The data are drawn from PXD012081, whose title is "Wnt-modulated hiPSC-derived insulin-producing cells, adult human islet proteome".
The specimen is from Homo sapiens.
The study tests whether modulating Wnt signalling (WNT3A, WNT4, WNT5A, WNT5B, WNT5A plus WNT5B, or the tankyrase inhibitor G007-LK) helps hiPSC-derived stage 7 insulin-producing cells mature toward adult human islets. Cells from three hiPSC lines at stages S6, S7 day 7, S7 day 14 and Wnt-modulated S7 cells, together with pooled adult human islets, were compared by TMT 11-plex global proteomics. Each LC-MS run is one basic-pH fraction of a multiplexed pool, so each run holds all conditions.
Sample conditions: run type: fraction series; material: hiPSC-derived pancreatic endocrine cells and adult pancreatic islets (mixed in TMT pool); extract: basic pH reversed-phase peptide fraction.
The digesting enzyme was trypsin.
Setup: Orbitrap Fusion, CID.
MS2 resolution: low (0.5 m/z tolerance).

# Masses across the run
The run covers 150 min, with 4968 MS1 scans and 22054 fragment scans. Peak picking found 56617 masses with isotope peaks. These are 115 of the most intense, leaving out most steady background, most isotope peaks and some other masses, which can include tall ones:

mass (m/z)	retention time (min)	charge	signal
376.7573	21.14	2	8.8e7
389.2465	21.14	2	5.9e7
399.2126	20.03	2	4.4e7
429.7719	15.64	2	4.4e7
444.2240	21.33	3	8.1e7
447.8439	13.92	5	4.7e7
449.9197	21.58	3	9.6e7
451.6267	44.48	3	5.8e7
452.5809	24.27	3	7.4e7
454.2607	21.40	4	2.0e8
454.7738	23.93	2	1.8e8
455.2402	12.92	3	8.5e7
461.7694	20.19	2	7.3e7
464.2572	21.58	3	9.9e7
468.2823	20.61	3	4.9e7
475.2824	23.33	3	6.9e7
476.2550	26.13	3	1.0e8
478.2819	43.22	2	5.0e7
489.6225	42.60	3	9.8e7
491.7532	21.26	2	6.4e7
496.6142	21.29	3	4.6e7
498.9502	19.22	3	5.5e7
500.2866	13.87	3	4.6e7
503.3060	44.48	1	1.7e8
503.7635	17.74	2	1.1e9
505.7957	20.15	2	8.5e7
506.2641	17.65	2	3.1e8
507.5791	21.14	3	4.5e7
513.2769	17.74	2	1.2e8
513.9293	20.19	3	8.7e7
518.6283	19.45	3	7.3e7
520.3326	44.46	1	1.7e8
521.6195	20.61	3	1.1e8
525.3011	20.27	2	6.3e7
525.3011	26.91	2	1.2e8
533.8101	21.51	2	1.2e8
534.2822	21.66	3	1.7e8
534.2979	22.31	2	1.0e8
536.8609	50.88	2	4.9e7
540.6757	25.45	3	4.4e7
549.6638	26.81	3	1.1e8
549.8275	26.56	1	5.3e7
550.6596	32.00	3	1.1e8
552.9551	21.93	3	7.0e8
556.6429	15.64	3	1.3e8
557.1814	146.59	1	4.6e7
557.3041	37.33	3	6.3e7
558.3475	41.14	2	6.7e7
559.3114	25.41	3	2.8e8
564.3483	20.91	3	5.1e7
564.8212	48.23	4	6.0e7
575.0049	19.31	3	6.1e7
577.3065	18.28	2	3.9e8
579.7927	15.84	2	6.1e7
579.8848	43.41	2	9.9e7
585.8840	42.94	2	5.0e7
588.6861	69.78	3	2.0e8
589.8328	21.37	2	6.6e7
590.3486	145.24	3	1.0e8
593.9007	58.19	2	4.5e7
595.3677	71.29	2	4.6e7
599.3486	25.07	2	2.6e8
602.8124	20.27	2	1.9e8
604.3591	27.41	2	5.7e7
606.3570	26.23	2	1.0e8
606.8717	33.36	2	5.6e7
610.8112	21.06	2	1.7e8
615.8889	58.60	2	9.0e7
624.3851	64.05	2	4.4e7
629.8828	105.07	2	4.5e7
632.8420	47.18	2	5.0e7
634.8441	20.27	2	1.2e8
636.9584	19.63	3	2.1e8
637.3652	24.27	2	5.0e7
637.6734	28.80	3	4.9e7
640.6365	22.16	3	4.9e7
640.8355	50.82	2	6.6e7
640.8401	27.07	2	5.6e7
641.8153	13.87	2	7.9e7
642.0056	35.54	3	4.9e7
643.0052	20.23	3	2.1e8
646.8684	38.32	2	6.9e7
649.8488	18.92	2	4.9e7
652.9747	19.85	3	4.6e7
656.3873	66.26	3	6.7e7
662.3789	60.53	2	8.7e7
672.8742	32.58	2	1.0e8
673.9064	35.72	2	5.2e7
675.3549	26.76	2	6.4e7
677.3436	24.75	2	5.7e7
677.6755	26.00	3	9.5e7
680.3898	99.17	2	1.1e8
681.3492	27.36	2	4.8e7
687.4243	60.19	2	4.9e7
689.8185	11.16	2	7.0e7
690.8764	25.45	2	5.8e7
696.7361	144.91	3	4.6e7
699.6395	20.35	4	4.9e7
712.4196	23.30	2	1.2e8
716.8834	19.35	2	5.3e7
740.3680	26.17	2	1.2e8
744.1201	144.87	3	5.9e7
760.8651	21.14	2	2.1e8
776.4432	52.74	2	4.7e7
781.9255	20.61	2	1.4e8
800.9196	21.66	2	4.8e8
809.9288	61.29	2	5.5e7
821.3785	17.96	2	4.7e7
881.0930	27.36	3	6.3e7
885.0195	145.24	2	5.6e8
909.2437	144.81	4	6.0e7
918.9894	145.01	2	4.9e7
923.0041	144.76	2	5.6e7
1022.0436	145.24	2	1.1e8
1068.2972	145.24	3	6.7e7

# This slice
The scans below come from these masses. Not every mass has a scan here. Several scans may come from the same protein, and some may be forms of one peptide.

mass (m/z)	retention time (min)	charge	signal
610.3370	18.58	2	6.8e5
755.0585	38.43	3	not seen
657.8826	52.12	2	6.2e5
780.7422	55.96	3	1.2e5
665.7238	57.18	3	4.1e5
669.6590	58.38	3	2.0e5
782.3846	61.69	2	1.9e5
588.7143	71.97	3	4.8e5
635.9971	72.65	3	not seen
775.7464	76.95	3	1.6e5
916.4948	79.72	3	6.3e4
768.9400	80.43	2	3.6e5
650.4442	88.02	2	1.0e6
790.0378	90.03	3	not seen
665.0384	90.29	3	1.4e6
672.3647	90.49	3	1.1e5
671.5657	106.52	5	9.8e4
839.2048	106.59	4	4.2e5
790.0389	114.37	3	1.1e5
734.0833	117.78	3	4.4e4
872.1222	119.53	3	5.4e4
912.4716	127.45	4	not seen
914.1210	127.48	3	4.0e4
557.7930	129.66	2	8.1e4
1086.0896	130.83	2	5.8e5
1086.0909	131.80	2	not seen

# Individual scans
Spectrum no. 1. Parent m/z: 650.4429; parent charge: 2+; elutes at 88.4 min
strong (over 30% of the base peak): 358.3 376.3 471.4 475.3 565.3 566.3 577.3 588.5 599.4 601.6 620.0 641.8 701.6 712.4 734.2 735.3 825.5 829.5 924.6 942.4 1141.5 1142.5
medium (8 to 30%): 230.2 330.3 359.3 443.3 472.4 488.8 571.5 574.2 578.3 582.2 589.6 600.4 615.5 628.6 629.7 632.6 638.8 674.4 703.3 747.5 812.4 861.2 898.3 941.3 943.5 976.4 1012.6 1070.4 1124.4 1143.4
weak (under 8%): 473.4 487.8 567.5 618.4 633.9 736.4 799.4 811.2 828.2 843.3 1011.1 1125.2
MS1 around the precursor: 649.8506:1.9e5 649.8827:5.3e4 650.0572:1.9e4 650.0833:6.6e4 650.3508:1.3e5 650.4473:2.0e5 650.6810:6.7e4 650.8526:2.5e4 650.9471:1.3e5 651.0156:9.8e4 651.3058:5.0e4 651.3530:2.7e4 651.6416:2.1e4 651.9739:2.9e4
First choice: [TMT6plex]-QLQIIVK[TMT6plex] (prob. 0.99)
Source protein: CUB and zona pellucida-like domain-containing protein 1 (CUZD1, Q86UP6)
Explained peaks: prec-H2O²⁺ at 641.8, y3 at 588.5, b3 at 599.4, b4 at 712.4, b5 at 825.5, b1 at 358.3, y2 at 475.3, y4 at 701.6, b6 at 924.6, y1 at 376.3, y5 at 829.5, b2 at 471.4, a3 or y3-NH3 at 571.5, a1 at 330.3, y3 isotope at 589.6, b2 isotope at 472.4, b3 isotope at 600.4, b3-NH3 at 582.2, a2 at 443.3

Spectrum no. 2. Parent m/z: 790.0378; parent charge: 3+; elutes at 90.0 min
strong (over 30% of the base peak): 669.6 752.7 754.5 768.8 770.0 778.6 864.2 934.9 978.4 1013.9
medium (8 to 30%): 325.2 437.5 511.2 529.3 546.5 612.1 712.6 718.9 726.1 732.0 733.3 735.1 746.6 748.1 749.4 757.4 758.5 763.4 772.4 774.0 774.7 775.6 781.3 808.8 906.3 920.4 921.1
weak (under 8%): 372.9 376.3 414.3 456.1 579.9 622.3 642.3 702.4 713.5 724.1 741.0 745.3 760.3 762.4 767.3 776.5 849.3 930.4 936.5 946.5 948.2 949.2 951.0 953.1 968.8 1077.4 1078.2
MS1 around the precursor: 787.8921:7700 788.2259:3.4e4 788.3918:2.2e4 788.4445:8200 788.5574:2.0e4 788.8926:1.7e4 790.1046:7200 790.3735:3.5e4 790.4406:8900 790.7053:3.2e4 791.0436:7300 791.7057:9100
First choice: [Acetyl]-ATQADLM[Oxidation]ELDMAM[Oxidation]EPDRK[TMT6plex] (prob. 0.90); [Acetyl]-ATQADLM[Oxidation]ELDM[Oxidation]AMEPDRK[TMT6plex] (prob. 0.05)
Source protein: Catenin beta-1 (CTNNB1, P35222)
Explained peaks, taking the likeliest candidate: y14²⁺ at 978.4, y15²⁺ at 1013.9, y17³⁺ at 752.7, y12²⁺ at 864.2, y9²⁺ at 669.6, b7-NH3 at 772.4, y10²⁺ at 726.1, y16³⁺ at 718.9, y13²⁺ at 920.4, b5-H2O or y6²⁺ at 511.2, y7²⁺ at 546.5, y8²⁺ at 612.1, y5²⁺ at 437.5, b5 at 529.3, b3-H2O at 325.2, b6 at 642.3, b4 at 414.3, y1 at 376.3, y4²⁺ at 372.9, y16²⁺ at 1077.4

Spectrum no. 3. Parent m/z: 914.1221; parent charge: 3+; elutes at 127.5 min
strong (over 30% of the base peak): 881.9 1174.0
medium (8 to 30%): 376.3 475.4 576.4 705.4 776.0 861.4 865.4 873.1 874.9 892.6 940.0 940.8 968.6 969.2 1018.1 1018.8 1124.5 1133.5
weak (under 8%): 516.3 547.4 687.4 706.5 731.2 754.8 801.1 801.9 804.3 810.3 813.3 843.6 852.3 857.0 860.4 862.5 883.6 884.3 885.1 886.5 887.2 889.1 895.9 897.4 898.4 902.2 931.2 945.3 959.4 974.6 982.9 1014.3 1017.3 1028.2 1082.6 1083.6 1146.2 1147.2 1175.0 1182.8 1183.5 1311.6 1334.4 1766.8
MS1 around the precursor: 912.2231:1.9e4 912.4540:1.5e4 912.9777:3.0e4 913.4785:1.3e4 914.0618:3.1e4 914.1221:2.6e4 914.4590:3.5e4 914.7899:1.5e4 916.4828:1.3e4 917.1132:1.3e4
First choice: [TMT6plex]-IWDEDEESTDTSEIGVETVK[TMT6plex] (prob. 0.99)
Source protein: Armadillo repeat-containing X-linked protein 1 (ARMCX1, Q9P291)
Explained peaks: b19-H2O²⁺ at 1174.0, y1 at 376.3, y6 at 861.4, b18²⁺ at 1133.5, b16²⁺ at 1018.8, y4 at 705.4, b11²⁺ at 776.0, b14²⁺ at 940.8, b13-H2O²⁺ at 874.9, b18-H2O²⁺ at 1124.5, y2 at 475.4, b15²⁺ at 968.6, y3 at 576.4, y6-H2O at 843.6, y7 at 974.6, y5 at 804.3, y4-H2O at 687.4, y4 isotope at 706.5, a5 at 860.4, b6 at 1017.3, b9 at 1334.4, b13 at 1766.8

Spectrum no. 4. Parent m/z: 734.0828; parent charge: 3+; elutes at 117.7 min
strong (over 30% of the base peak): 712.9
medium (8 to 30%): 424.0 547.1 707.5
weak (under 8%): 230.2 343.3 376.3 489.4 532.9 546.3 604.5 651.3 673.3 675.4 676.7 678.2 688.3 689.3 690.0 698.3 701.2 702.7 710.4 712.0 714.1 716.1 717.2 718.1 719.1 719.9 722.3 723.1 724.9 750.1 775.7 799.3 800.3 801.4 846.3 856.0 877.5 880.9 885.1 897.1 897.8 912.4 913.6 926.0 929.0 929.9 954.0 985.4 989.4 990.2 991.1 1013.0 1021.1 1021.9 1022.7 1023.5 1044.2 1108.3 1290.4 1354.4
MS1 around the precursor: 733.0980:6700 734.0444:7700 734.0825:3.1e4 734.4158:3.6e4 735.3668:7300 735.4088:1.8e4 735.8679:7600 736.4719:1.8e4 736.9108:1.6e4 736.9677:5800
First choice: [TMT6plex]-IM[Oxidation]PASTFDMDK[TMT6plex]LK[TMT6plex] (prob. 0.90)
Source protein: Carnosine N-methyltransferase (CARNMT1, Q8N4J0)
Explained peaks: y5²⁺ at 547.1, b6²⁺ or y3²⁺ at 424.0, y11²⁺ at 856.0, y1 at 376.3

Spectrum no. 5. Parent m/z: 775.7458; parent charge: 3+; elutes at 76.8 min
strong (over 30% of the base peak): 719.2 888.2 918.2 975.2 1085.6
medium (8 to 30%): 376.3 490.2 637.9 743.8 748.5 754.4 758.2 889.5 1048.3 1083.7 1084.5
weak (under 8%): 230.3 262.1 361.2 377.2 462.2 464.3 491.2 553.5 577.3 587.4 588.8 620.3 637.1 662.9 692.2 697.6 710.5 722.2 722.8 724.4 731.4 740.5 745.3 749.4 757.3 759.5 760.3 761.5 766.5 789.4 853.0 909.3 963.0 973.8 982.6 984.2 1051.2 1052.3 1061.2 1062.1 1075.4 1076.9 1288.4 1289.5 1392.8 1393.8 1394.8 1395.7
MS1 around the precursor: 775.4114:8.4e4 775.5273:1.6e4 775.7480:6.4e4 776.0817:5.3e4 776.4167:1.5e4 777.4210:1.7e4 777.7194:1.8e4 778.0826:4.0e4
First choice: [TMT6plex]-MEPWDYPAK[TMT6plex]QEDK[TMT6plex] via the M+1 peak (prob. 0.99)
Source protein: Small ribosomal subunit protein mS34 (MRPS34, P82930)
Explained peaks: y8²⁺ at 719.2, y11²⁺ at 918.2, b5 at 888.2, b12²⁺ at 975.2, b2 at 490.2, y1 at 376.3, y4 at 748.5, y12²⁺ at 982.6, b1 at 361.2, b10²⁺ at 853.0, a2 at 462.2, y4-NH3 at 731.4, y1 isotope at 377.2, y5²⁺ at 553.5, y6²⁺ at 588.8, b3 at 587.4, y3 at 620.3

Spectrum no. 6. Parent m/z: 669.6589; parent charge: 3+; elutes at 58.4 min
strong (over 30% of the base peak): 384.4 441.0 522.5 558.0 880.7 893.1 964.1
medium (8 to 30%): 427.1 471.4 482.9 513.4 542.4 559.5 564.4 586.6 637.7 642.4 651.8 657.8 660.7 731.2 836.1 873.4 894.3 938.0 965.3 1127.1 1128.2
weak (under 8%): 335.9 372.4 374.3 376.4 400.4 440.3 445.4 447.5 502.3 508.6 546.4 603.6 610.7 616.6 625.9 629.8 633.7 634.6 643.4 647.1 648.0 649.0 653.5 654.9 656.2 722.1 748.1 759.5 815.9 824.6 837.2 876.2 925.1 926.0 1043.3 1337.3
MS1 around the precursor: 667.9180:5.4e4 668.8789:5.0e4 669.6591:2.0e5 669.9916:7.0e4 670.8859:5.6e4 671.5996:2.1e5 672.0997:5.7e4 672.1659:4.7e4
First choice: [TMT6plex]-GIAAQPLYAGYC[Carbamidomethyl]NHEN (prob. 0.99)
Source protein: Beta-hexosaminidase subunit beta (HEXB, P07686)
Explained peaks: b8²⁺ at 522.5, b9²⁺ at 558.0, y7 at 893.1, y8 at 964.1, b6²⁺ at 384.4, b10²⁺ at 586.6, b4 at 542.4, b15²⁺ at 938.0, y9 at 1127.1, y9²⁺ at 564.4, y6 at 836.1, y7 isotope at 894.3, y11-NH3²⁺ or y11-H2O²⁺ at 660.7, y8 isotope at 965.3, y8²⁺ at 482.9, b3 at 471.4, y9 isotope at 1128.2, b8-H2O²⁺ at 513.4, b14²⁺ at 873.4, b8 at 1043.3, y6 isotope at 837.2, y7-NH3 at 876.2, y11 at 1337.3

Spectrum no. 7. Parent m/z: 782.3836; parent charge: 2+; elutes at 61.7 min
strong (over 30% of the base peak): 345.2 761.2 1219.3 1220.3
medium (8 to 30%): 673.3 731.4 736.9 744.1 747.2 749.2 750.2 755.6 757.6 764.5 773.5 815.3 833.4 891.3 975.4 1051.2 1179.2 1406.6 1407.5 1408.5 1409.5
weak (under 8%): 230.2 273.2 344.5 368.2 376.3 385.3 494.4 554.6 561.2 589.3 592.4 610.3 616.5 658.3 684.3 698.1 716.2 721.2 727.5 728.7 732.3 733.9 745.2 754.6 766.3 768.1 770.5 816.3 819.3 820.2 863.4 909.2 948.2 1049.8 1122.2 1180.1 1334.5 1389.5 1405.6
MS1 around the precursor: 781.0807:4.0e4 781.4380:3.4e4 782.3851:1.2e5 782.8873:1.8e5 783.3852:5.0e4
First choice: [TMT6plex]-DPFC[Carbamidomethyl]AAC[Carbamidomethyl]QPLR (prob. 0.99)
Source protein: Histone-lysine N-methyltransferase KMT5C (KMT5C, Q86Y97)
Explained peaks: y10 at 1219.3, b1 at 345.2, y10 isotope at 1220.3, b8 at 1179.2, prec-H2O²⁺ at 773.5, y6 at 744.1, y7 at 815.3, b4 at 749.2, y8 at 975.4, b6 at 891.3, b4-H2O at 731.4, b7 at 1051.2, y5 at 673.3, b5 at 820.2, b10 at 1389.5, b3 at 589.3, y10²⁺ at 610.3, y3 at 385.3, a4 at 721.2, b8 isotope at 1180.1, y6 isotope at 745.2, y7 isotope at 816.3, a6 at 863.4, a3 at 561.2, b4-H2O isotope at 732.3

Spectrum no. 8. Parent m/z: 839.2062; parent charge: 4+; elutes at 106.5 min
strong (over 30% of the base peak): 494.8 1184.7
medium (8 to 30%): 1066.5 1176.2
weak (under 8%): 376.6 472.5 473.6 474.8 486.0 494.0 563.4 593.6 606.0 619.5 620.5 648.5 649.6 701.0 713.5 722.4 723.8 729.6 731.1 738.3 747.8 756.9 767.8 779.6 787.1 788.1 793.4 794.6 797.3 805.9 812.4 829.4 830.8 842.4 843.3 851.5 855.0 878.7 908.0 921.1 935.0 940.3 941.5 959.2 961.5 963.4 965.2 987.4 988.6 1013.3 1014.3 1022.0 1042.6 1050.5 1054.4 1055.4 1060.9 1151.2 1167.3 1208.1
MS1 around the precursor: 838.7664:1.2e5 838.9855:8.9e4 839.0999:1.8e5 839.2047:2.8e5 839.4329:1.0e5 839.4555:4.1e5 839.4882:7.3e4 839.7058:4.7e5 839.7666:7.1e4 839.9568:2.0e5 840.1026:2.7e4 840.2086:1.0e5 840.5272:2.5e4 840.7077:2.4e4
First choice: [TMT6plex]-SYLEAFNSNGNNLQLK[TMT6plex]DPTC[Carbamidomethyl]RPK[TMT6plex] (prob. 0.90)
Source protein: CUB and zona pellucida-like domain-containing protein 1 (CUZD1, Q86UP6)
Explained peaks: b5 at 793.4, b4 at 722.4, y6 at 987.4

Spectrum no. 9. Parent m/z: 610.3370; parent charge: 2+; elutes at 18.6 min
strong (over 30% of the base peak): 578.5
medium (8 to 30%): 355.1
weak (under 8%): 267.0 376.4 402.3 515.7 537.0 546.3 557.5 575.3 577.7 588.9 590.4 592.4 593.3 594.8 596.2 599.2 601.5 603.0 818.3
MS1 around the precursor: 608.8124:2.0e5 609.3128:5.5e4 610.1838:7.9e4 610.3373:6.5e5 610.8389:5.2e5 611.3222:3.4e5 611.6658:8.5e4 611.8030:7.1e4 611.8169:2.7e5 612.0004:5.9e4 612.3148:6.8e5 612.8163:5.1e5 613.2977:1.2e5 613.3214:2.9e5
First choice: [TMT6plex]-LM[Oxidation]AQEQVR (prob. 0.60)
Source protein: PHD finger protein 3 (PHF3, Q92576), if the peptide is right
Explained peaks: prec-H2O²⁺ at 601.5, y3 at 402.3

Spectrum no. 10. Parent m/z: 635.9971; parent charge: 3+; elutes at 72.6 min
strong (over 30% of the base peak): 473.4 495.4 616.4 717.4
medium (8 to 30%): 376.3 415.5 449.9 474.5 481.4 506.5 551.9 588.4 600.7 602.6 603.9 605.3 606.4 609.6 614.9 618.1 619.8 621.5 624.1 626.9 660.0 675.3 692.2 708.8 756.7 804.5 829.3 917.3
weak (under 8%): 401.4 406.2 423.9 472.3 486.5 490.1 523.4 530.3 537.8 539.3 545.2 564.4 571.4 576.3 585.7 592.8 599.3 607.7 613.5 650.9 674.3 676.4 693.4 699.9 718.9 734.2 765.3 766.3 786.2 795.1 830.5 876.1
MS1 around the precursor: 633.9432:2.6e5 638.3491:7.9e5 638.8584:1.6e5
First choice: [TMT6plex]-DFLSHC[Carbamidomethyl]LESDPK[TMT6plex] (prob. 0.99)
Source protein: Mitogen-activated protein kinase kinase kinase 4 (MAP3K4, Q9Y6R4)
Explained peaks: b10²⁺ at 717.4, y2 at 473.4, b8²⁺ at 616.4, b6²⁺ at 495.4, b7²⁺ at 551.9, y5 at 804.5, y4 at 675.3, b9²⁺ at 660.0, b5 at 829.3, b3 at 605.3, y1 at 376.3, y3 at 588.4, y2 isotope at 474.5, b5²⁺ at 415.5, y4 isotope at 676.4, y7²⁺ at 539.3

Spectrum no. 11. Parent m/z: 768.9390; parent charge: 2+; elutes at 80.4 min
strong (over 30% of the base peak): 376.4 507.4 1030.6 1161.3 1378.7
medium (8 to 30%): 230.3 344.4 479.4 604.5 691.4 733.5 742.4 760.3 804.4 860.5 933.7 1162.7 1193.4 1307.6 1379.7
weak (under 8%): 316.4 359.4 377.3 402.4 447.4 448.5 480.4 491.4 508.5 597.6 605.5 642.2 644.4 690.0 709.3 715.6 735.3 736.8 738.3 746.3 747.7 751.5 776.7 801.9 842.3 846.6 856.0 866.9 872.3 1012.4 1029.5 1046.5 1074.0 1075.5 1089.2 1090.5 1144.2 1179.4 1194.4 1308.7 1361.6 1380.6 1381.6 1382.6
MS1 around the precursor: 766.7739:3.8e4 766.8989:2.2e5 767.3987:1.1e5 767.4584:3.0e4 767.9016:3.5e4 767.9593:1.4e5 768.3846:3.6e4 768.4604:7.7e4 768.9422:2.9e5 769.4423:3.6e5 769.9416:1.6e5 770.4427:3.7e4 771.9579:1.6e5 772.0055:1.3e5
First choice: [TMT6plex]-NYPSLELDK[TMT6plex] (prob. 0.99)
Source protein: Secretogranin-1 (CHGB, P05060)
Explained peaks: y7 at 1030.6, y1 at 376.4, b8 at 1161.3, b2 at 507.4, b1 at 344.4, a2 at 479.4, y6 or b6 at 933.7, prec-H2O²⁺ at 760.3, y3 or b3 at 604.5, y4 at 733.5, b4 at 691.4, b5 at 804.4, y2 at 491.4, b7 at 1046.5, y5 at 846.6, y1 isotope at 377.3, y4-H2O at 715.6, a1 at 316.4, b2 isotope at 508.5, y8²⁺ at 597.6, y1-NH3 at 359.4

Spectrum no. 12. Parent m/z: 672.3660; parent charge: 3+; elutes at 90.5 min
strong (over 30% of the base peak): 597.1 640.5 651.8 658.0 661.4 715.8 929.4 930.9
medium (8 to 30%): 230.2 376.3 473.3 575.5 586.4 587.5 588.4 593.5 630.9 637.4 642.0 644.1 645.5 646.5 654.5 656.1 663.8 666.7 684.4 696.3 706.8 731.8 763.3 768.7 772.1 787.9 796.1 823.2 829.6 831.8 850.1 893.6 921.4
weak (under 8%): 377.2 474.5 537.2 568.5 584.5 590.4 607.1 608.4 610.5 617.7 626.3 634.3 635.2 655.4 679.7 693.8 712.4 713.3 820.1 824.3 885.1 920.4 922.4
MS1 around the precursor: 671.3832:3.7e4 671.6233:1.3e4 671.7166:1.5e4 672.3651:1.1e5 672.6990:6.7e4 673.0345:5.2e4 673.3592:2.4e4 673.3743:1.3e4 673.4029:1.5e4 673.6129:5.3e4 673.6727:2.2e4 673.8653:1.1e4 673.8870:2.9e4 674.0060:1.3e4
First choice: not identified

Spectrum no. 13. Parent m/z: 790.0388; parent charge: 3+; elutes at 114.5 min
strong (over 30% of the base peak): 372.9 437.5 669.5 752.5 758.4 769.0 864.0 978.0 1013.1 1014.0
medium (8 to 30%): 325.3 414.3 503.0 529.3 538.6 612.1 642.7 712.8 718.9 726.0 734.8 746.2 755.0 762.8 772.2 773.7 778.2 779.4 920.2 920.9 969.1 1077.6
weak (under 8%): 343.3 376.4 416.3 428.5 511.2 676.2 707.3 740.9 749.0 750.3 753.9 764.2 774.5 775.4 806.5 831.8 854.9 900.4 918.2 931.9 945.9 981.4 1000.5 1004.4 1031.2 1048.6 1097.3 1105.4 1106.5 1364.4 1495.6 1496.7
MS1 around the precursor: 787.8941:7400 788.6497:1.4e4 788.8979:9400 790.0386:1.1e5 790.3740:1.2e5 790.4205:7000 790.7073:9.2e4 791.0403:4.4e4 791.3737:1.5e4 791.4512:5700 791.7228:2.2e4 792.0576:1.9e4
The same precursor as scan 2, but 24 min later. A modification may sit on another residue here, which would move the fragments between the two sites. Recurring here: scan 2's y8²⁺, y9²⁺, y10²⁺, y12²⁺, y14²⁺, y16²⁺, y16³⁺ and y17³⁺.
First choice: [Acetyl]-ATQADLM[Oxidation]ELDM[Oxidation]AMEPDRK[TMT6plex] (prob. 0.99)
Source protein: Catenin beta-1 (CTNNB1, P35222)
Explained peaks: y14²⁺ at 978.0, y17³⁺ at 752.5, y12²⁺ at 864.0, y5²⁺ at 437.5, y9²⁺ at 669.5, y4²⁺ at 372.9, y10²⁺ at 726.0, y16³⁺ at 718.9, y8²⁺ at 612.1, y13²⁺ at 920.9, b7-NH3 at 772.2, y6²⁺ at 503.0, b5 at 529.3, y7²⁺ at 538.6, b3-H2O at 325.3, b4 at 414.3, y14-H2O²⁺ at 969.1, y16²⁺ at 1077.6, y15³⁺ at 676.2, b13 at 1495.6, y12-H2O²⁺ at 854.9, b3 at 343.3, b5-H2O at 511.2, y1 at 376.4, b12 at 1364.4, b8-H2O at 900.4, b13 isotope at 1496.7

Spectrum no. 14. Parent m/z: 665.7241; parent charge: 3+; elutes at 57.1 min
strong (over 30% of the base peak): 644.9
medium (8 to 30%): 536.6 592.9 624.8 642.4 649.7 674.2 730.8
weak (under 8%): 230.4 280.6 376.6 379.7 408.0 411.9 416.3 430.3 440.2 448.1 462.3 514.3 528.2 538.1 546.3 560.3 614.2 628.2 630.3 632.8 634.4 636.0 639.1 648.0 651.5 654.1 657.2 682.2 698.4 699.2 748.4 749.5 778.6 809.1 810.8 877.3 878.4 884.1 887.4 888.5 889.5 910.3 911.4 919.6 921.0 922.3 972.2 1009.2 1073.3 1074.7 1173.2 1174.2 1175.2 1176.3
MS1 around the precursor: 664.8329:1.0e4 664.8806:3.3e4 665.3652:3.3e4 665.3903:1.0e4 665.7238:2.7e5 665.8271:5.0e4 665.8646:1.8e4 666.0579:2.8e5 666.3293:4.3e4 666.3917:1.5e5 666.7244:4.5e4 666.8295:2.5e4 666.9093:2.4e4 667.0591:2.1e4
First choice: [TMT6plex]-K[TMT6plex]M[Oxidation]STPVEVLC[Carbamidomethyl]K[TMT6plex] (prob. 0.99)
Source protein: Casein kinase I isoform alpha (CSNK1A1, P48729) (or a close relative)
Explained peaks: y3 at 649.7, b7²⁺ at 624.8, y2 at 536.6, b9²⁺ at 730.8, b8²⁺ at 674.2, y1 at 376.6, b6²⁺ at 560.3, b10²⁺ at 810.8

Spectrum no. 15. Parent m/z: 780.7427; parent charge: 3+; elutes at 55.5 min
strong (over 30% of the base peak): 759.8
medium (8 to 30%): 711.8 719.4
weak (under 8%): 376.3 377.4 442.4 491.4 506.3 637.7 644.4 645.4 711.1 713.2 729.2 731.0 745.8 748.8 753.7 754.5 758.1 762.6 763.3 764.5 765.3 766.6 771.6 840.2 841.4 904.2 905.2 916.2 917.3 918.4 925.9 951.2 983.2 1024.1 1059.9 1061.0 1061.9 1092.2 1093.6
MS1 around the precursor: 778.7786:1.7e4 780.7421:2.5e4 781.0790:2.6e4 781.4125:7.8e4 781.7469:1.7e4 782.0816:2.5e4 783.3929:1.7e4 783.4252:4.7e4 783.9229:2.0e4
First choice: [TMT6plex]-M[Oxidation]EPWDYPAK[TMT6plex]QEDK[TMT6plex] (prob. 0.99)
Source protein: Small ribosomal subunit protein mS34 (MRPS34, P82930)
Explained peaks: y8²⁺ at 719.4, y1 at 376.3, y7²⁺ at 637.7

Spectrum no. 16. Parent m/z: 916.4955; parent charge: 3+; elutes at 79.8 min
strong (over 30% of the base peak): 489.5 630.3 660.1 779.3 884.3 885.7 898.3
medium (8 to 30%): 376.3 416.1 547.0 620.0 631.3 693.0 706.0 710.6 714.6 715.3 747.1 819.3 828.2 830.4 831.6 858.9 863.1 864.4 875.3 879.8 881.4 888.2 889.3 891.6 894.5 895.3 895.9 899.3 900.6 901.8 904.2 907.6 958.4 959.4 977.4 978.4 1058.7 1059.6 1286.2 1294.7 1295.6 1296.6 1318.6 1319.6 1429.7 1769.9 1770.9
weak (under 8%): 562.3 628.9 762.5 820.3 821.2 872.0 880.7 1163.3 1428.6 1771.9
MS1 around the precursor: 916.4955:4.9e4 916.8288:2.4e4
First choice: [TMT6plex]-REDGGYTFTATPEDFPK[TMT6plex]K[TMT6plex] via the M+1 peak (prob. 0.99)
Source protein: Transducin beta-like protein 2 (TBL2, Q9Y4P3)
Explained peaks: y4²⁺ at 489.5, y7²⁺ at 660.1, b14²⁺ at 885.7, b3 at 630.3, y7 at 1318.6, y3 at 830.4, y15²⁺ at 1059.6, b14 isotope at 1770.9, b14 at 1769.9, y7 isotope at 1319.6, b6 at 907.6, y3²⁺ at 416.1, b11-H2O²⁺ at 706.0, y1 at 376.3, b11²⁺ at 715.3, b15²⁺ or y4-H2O at 959.4, y5²⁺ at 547.0, b3 isotope at 631.3, y8²⁺ at 710.6, y3 isotope at 831.6, b11 isotope at 1429.7, b9-H2O²⁺ at 620.0, b13²⁺ at 828.2, b11 at 1428.6, b9²⁺ at 628.9

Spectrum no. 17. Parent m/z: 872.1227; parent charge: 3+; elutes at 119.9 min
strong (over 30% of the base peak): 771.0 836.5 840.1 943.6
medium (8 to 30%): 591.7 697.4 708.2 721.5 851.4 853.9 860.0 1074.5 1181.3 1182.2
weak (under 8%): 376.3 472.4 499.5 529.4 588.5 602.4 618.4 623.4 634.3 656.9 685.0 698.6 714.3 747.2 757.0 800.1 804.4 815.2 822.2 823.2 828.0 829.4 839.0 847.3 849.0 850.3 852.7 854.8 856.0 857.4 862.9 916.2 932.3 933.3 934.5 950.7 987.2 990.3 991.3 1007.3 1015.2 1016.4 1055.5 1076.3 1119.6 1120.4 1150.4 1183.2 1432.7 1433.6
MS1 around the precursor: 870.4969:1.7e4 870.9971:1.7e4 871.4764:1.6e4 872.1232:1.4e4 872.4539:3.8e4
First choice: [TMT6plex]-AHYEEQPVEEVMPVLEEK[TMT6plex] (prob. 0.99)
Source protein: Staphylococcal nuclease domain-containing protein 1 (SND1, Q7KZF4)
Explained peaks: b11²⁺ at 771.0, y6 at 943.6, b12²⁺ at 836.5, b10²⁺ at 721.5, y10-NH3²⁺ at 708.2, y7 at 1074.5, y1 at 376.3, y3 at 634.3, b16²⁺ at 1055.5, b9²⁺ at 656.9, y5-NH3 at 829.4

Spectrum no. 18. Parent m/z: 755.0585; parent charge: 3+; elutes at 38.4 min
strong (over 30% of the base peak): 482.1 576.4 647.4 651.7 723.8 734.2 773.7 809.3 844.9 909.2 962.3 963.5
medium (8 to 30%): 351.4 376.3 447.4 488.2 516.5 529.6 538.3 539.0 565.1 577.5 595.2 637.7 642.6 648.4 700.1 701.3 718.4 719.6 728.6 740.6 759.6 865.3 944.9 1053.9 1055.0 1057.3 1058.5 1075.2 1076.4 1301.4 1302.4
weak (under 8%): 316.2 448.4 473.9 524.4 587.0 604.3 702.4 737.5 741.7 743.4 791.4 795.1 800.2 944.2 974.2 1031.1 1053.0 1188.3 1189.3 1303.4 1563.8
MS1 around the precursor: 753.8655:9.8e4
First choice: [TMT6plex]-READGSETPEPFAAEAK[TMT6plex] (prob. 0.99)
Source protein: Staphylococcal nuclease domain-containing protein 1 (SND1, Q7KZF4)
Explained peaks: b10²⁺ at 651.7, b13²⁺ at 809.3, y4 at 647.4, y7 at 962.3, b14²⁺ at 844.9, b12²⁺ at 773.7, y7 isotope at 963.5, b15²⁺ at 909.2, y7²⁺ at 482.1, y3 at 576.4, y5 at 718.4, y2 at 447.4, b4²⁺ at 351.4, b7²⁺ at 488.2, b11²⁺ at 700.1, y4 isotope at 648.4, b10 at 1301.4, b10 isotope at 1302.4, y1 at 376.3, b10-H2O²⁺ or b10-NH3²⁺ at 642.6, y9²⁺ at 595.2, b8-H2O²⁺ or b8-NH3²⁺ at 529.6, y3 isotope at 577.5, b8²⁺ at 538.3, b16²⁺ at 944.9, y6 at 865.3, b8-NH3 at 1058.5, b7 at 974.2, b9²⁺ at 587.0, y2 isotope at 448.4

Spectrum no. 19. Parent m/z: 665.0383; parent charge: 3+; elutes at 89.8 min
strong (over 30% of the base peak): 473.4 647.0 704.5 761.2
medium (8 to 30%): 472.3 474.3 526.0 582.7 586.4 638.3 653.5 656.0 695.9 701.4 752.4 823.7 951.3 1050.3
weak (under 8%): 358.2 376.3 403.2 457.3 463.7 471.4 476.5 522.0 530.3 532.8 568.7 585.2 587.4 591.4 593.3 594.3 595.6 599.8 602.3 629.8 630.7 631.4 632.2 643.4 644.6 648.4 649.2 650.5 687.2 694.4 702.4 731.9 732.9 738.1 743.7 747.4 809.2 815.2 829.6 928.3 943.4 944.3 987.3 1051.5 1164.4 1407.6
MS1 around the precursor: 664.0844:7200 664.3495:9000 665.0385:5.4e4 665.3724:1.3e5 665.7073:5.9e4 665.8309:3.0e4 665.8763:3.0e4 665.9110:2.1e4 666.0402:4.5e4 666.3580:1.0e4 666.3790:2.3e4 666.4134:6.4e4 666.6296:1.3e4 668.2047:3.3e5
First choice: [TMT6plex]-SYLTEQVNQDLPK[TMT6plex] (prob. 0.99)
Source protein: Phosphoenolpyruvate carboxykinase [GTP], mitochondrial (PCK2, Q16822)
Explained peaks: y2 at 473.4, b11²⁺ at 761.2, b10²⁺ at 704.5, b9²⁺ at 647.0, b7 at 1050.3, y2 isotope at 474.3, b11-H2O²⁺ or b11-NH3²⁺ at 752.4, y3 at 586.4, b7²⁺ at 526.0, b5 at 823.7, b6 at 951.3, y4 at 701.4, b8²⁺ at 582.7, y6²⁺ at 472.3, b9-H2O²⁺ or b9-NH3²⁺ at 638.3, b3 at 593.3, b7 isotope at 1051.5, y1 at 376.3, b4 at 694.4, y5 at 829.6, y3 isotope at 587.4, y4 isotope at 702.4, y9²⁺ at 650.5, b10 at 1407.6, b3 isotope at 594.3, y7²⁺ at 522.0

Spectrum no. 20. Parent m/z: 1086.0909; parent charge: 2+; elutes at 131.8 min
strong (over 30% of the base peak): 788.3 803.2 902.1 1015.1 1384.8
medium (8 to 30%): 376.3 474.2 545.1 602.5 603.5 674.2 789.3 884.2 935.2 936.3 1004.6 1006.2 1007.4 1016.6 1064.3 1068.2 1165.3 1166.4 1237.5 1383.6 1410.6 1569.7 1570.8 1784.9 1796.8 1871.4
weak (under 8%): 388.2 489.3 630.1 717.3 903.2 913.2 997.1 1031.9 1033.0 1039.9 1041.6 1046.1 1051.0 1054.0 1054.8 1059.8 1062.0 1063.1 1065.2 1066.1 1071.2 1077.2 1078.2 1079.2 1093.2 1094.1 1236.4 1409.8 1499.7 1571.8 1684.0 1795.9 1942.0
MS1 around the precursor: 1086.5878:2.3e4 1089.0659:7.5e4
First choice: [TMT6plex]-ASPTSDFASPTYDLIK[TMT6plex] (prob. 0.99)
Source protein: CUB and zona pellucida-like domain-containing protein 1 (CUZD1, Q86UP6)
Explained peaks: b6 at 788.3, y3 at 602.5, y10 at 1383.6, b6 isotope at 789.3, b8 at 1006.2, y8 at 1165.3, y1 at 376.3, b13 at 1569.7, y15²⁺ at 936.3, b7 at 935.2, y3 isotope at 603.5, b2 at 388.2, y4 at 717.3, prec-H2O²⁺ at 1077.2, y2 at 489.3, y9 at 1236.4, b15 at 1795.9

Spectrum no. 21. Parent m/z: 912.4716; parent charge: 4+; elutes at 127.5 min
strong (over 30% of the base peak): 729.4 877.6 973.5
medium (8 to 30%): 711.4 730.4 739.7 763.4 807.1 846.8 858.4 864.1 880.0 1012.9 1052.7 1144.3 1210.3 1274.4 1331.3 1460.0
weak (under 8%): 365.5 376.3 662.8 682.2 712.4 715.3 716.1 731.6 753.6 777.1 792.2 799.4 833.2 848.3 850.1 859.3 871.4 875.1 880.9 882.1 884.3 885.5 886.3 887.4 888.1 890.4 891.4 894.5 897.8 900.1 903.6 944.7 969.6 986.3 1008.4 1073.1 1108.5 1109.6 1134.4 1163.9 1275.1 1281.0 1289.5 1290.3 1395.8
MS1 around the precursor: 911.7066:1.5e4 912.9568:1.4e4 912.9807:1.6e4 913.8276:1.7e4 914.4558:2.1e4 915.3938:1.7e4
First choice: [TMT6plex]-GEIEIESDAPMK[TMT6plex]EQEAAMEIQEPAANK[TMT6plex] via the M+1 peak (prob. 0.98)
Source protein: PHD finger protein 3 (PHF3, Q92576)
Explained peaks: y5 at 729.4, b17²⁺ at 1144.3, y5 isotope at 730.4, y14²⁺ or b12²⁺ at 880.0, y5-H2O at 711.4, y13-H2O²⁺ at 807.1, b19²⁺ at 1274.4, y6 at 858.4, b16²⁺ at 1108.5, y6 isotope at 859.3, y1 at 376.3, b15²⁺ at 1073.1

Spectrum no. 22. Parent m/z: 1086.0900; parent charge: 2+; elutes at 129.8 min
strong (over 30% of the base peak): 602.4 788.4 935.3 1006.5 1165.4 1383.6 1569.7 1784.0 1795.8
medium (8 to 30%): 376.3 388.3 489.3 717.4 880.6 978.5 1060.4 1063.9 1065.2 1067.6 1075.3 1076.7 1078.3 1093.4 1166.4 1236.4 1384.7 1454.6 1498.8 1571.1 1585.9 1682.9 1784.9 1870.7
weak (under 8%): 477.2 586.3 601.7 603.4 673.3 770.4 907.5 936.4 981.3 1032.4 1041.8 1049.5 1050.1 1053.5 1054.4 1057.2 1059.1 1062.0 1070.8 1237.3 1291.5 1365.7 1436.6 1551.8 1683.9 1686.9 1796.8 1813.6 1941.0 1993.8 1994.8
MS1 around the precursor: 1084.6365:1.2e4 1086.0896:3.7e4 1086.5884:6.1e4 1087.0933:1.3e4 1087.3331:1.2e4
Same precursor as scan 20, but 2 min earlier. Shared peaks include scan 20's b15, y1, y2, y3, y4, y8, y9 and y10.
First choice: [TMT6plex]-ASPTSDFASPTYDLIK[TMT6plex] (prob. 0.99)
Source protein: CUB and zona pellucida-like domain-containing protein 1 (CUZD1, Q86UP6)
Explained peaks: b6 at 788.4, y10 at 1383.6, b13 at 1569.7, b8 at 1006.5, y3 at 602.4, y8 at 1165.4, b15 at 1795.8, y14 at 1784.0, b7 at 935.3, y1 at 376.3, b9 at 1093.4, y10 isotope at 1384.7, y9 at 1236.4, y15 at 1870.7, b14 at 1682.9, y4 at 717.4, b2 at 388.3, y7-H2O at 1060.4, y2 at 489.3, y8 isotope at 1166.4, y5 at 880.6, a8 at 978.5, y12 at 1585.9, y11 at 1498.8, y14 isotope at 1784.9, b12 at 1454.6, b9-H2O at 1075.3, y9 isotope at 1237.3, a7 at 907.5, y3 isotope at 603.4, b15 isotope at 1796.8, b4 at 586.3, b7 isotope at 936.4, b11 at 1291.5, b14 isotope at 1683.9, y10-H2O at 1365.7, b5 at 673.3, b6-H2O at 770.4, b13-H2O at 1551.8, b12-H2O at 1436.6, y13 at 1686.9

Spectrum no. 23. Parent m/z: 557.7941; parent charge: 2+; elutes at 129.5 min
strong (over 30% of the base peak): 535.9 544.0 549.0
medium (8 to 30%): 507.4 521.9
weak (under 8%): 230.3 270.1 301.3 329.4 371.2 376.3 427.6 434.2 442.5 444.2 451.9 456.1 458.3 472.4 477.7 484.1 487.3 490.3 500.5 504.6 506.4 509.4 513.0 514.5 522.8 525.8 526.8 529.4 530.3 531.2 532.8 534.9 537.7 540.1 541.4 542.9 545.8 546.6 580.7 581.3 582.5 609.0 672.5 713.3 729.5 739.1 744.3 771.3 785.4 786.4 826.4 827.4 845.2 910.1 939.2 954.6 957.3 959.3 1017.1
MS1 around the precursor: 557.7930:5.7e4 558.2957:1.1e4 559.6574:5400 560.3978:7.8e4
First choice: no confident match

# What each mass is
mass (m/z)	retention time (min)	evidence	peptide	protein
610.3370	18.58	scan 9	[TMT6plex]-LM[Oxidation]AQEQVR (uncertain)	PHF3, if the peptide is right
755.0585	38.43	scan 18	[TMT6plex]-READGSETPEPFAAEAK[TMT6plex]	SND1
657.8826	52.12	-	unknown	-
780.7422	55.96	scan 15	[TMT6plex]-M[Oxidation]EPWDYPAK[TMT6plex]QEDK[TMT6plex]	MRPS34
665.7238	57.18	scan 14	[TMT6plex]-K[TMT6plex]M[Oxidation]STPVEVLC[Carbamidomethyl]K[TMT6plex]	CSNK1A1 (or a close relative)
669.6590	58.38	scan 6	[TMT6plex]-GIAAQPLYAGYC[Carbamidomethyl]NHEN	HEXB
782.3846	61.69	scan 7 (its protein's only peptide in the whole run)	[TMT6plex]-DPFC[Carbamidomethyl]AAC[Carbamidomethyl]QPLR	KMT5C (rests on one peptide)
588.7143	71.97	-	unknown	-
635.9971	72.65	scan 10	[TMT6plex]-DFLSHC[Carbamidomethyl]LESDPK[TMT6plex]	MAP3K4
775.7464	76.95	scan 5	[TMT6plex]-MEPWDYPAK[TMT6plex]QEDK[TMT6plex] via the M+1 peak	MRPS34
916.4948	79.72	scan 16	[TMT6plex]-REDGGYTFTATPEDFPK[TMT6plex]K[TMT6plex] via the M+1 peak	TBL2
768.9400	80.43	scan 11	[TMT6plex]-NYPSLELDK[TMT6plex]	CHGB
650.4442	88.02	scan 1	[TMT6plex]-QLQIIVK[TMT6plex]	CUZD1
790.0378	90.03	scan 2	[Acetyl]-ATQADLM[Oxidation]ELDMAM[Oxidation]EPDRK[TMT6plex] (site uncertain)	CTNNB1
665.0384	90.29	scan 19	[TMT6plex]-SYLTEQVNQDLPK[TMT6plex]	PCK2
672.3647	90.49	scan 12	unknown	-
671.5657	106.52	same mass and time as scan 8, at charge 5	[TMT6plex]-SYLEAFNSNGNNLQLK[TMT6plex]DPTC[Carbamidomethyl]RPK[TMT6plex]	CUZD1
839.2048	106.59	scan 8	[TMT6plex]-SYLEAFNSNGNNLQLK[TMT6plex]DPTC[Carbamidomethyl]RPK[TMT6plex]	CUZD1
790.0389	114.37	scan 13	[Acetyl]-ATQADLM[Oxidation]ELDM[Oxidation]AMEPDRK[TMT6plex]	CTNNB1
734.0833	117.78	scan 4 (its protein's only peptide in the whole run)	[TMT6plex]-IM[Oxidation]PASTFDMDK[TMT6plex]LK[TMT6plex]	CARNMT1 (rests on one peptide)
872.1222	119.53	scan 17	[TMT6plex]-AHYEEQPVEEVMPVLEEK[TMT6plex]	SND1
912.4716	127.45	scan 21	[TMT6plex]-GEIEIESDAPMK[TMT6plex]EQEAAMEIQEPAANK[TMT6plex] via the M+1 peak	PHF3
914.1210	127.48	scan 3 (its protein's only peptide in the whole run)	[TMT6plex]-IWDEDEESTDTSEIGVETVK[TMT6plex]	ARMCX1 (rests on one peptide)
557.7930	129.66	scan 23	unknown	-
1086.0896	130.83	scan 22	[TMT6plex]-ASPTSDFASPTYDLIK[TMT6plex]	CUZD1
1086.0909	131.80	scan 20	[TMT6plex]-ASPTSDFASPTYDLIK[TMT6plex]	CUZD1

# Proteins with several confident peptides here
- Scans 1, 8, 20 and 22: 3 peptides of CUB and zona pellucida-like domain-containing protein 1 (CUZD1, Q86UP6). These scans cover residues 289-311, 358-364 and 444-459 of its 607 residues.
- Scans 17 and 18: 2 peptides of Staphylococcal nuclease domain-containing protein 1 (SND1, Q7KZF4). These scans cover residues 233-249 and 659-676 of its 910 residues.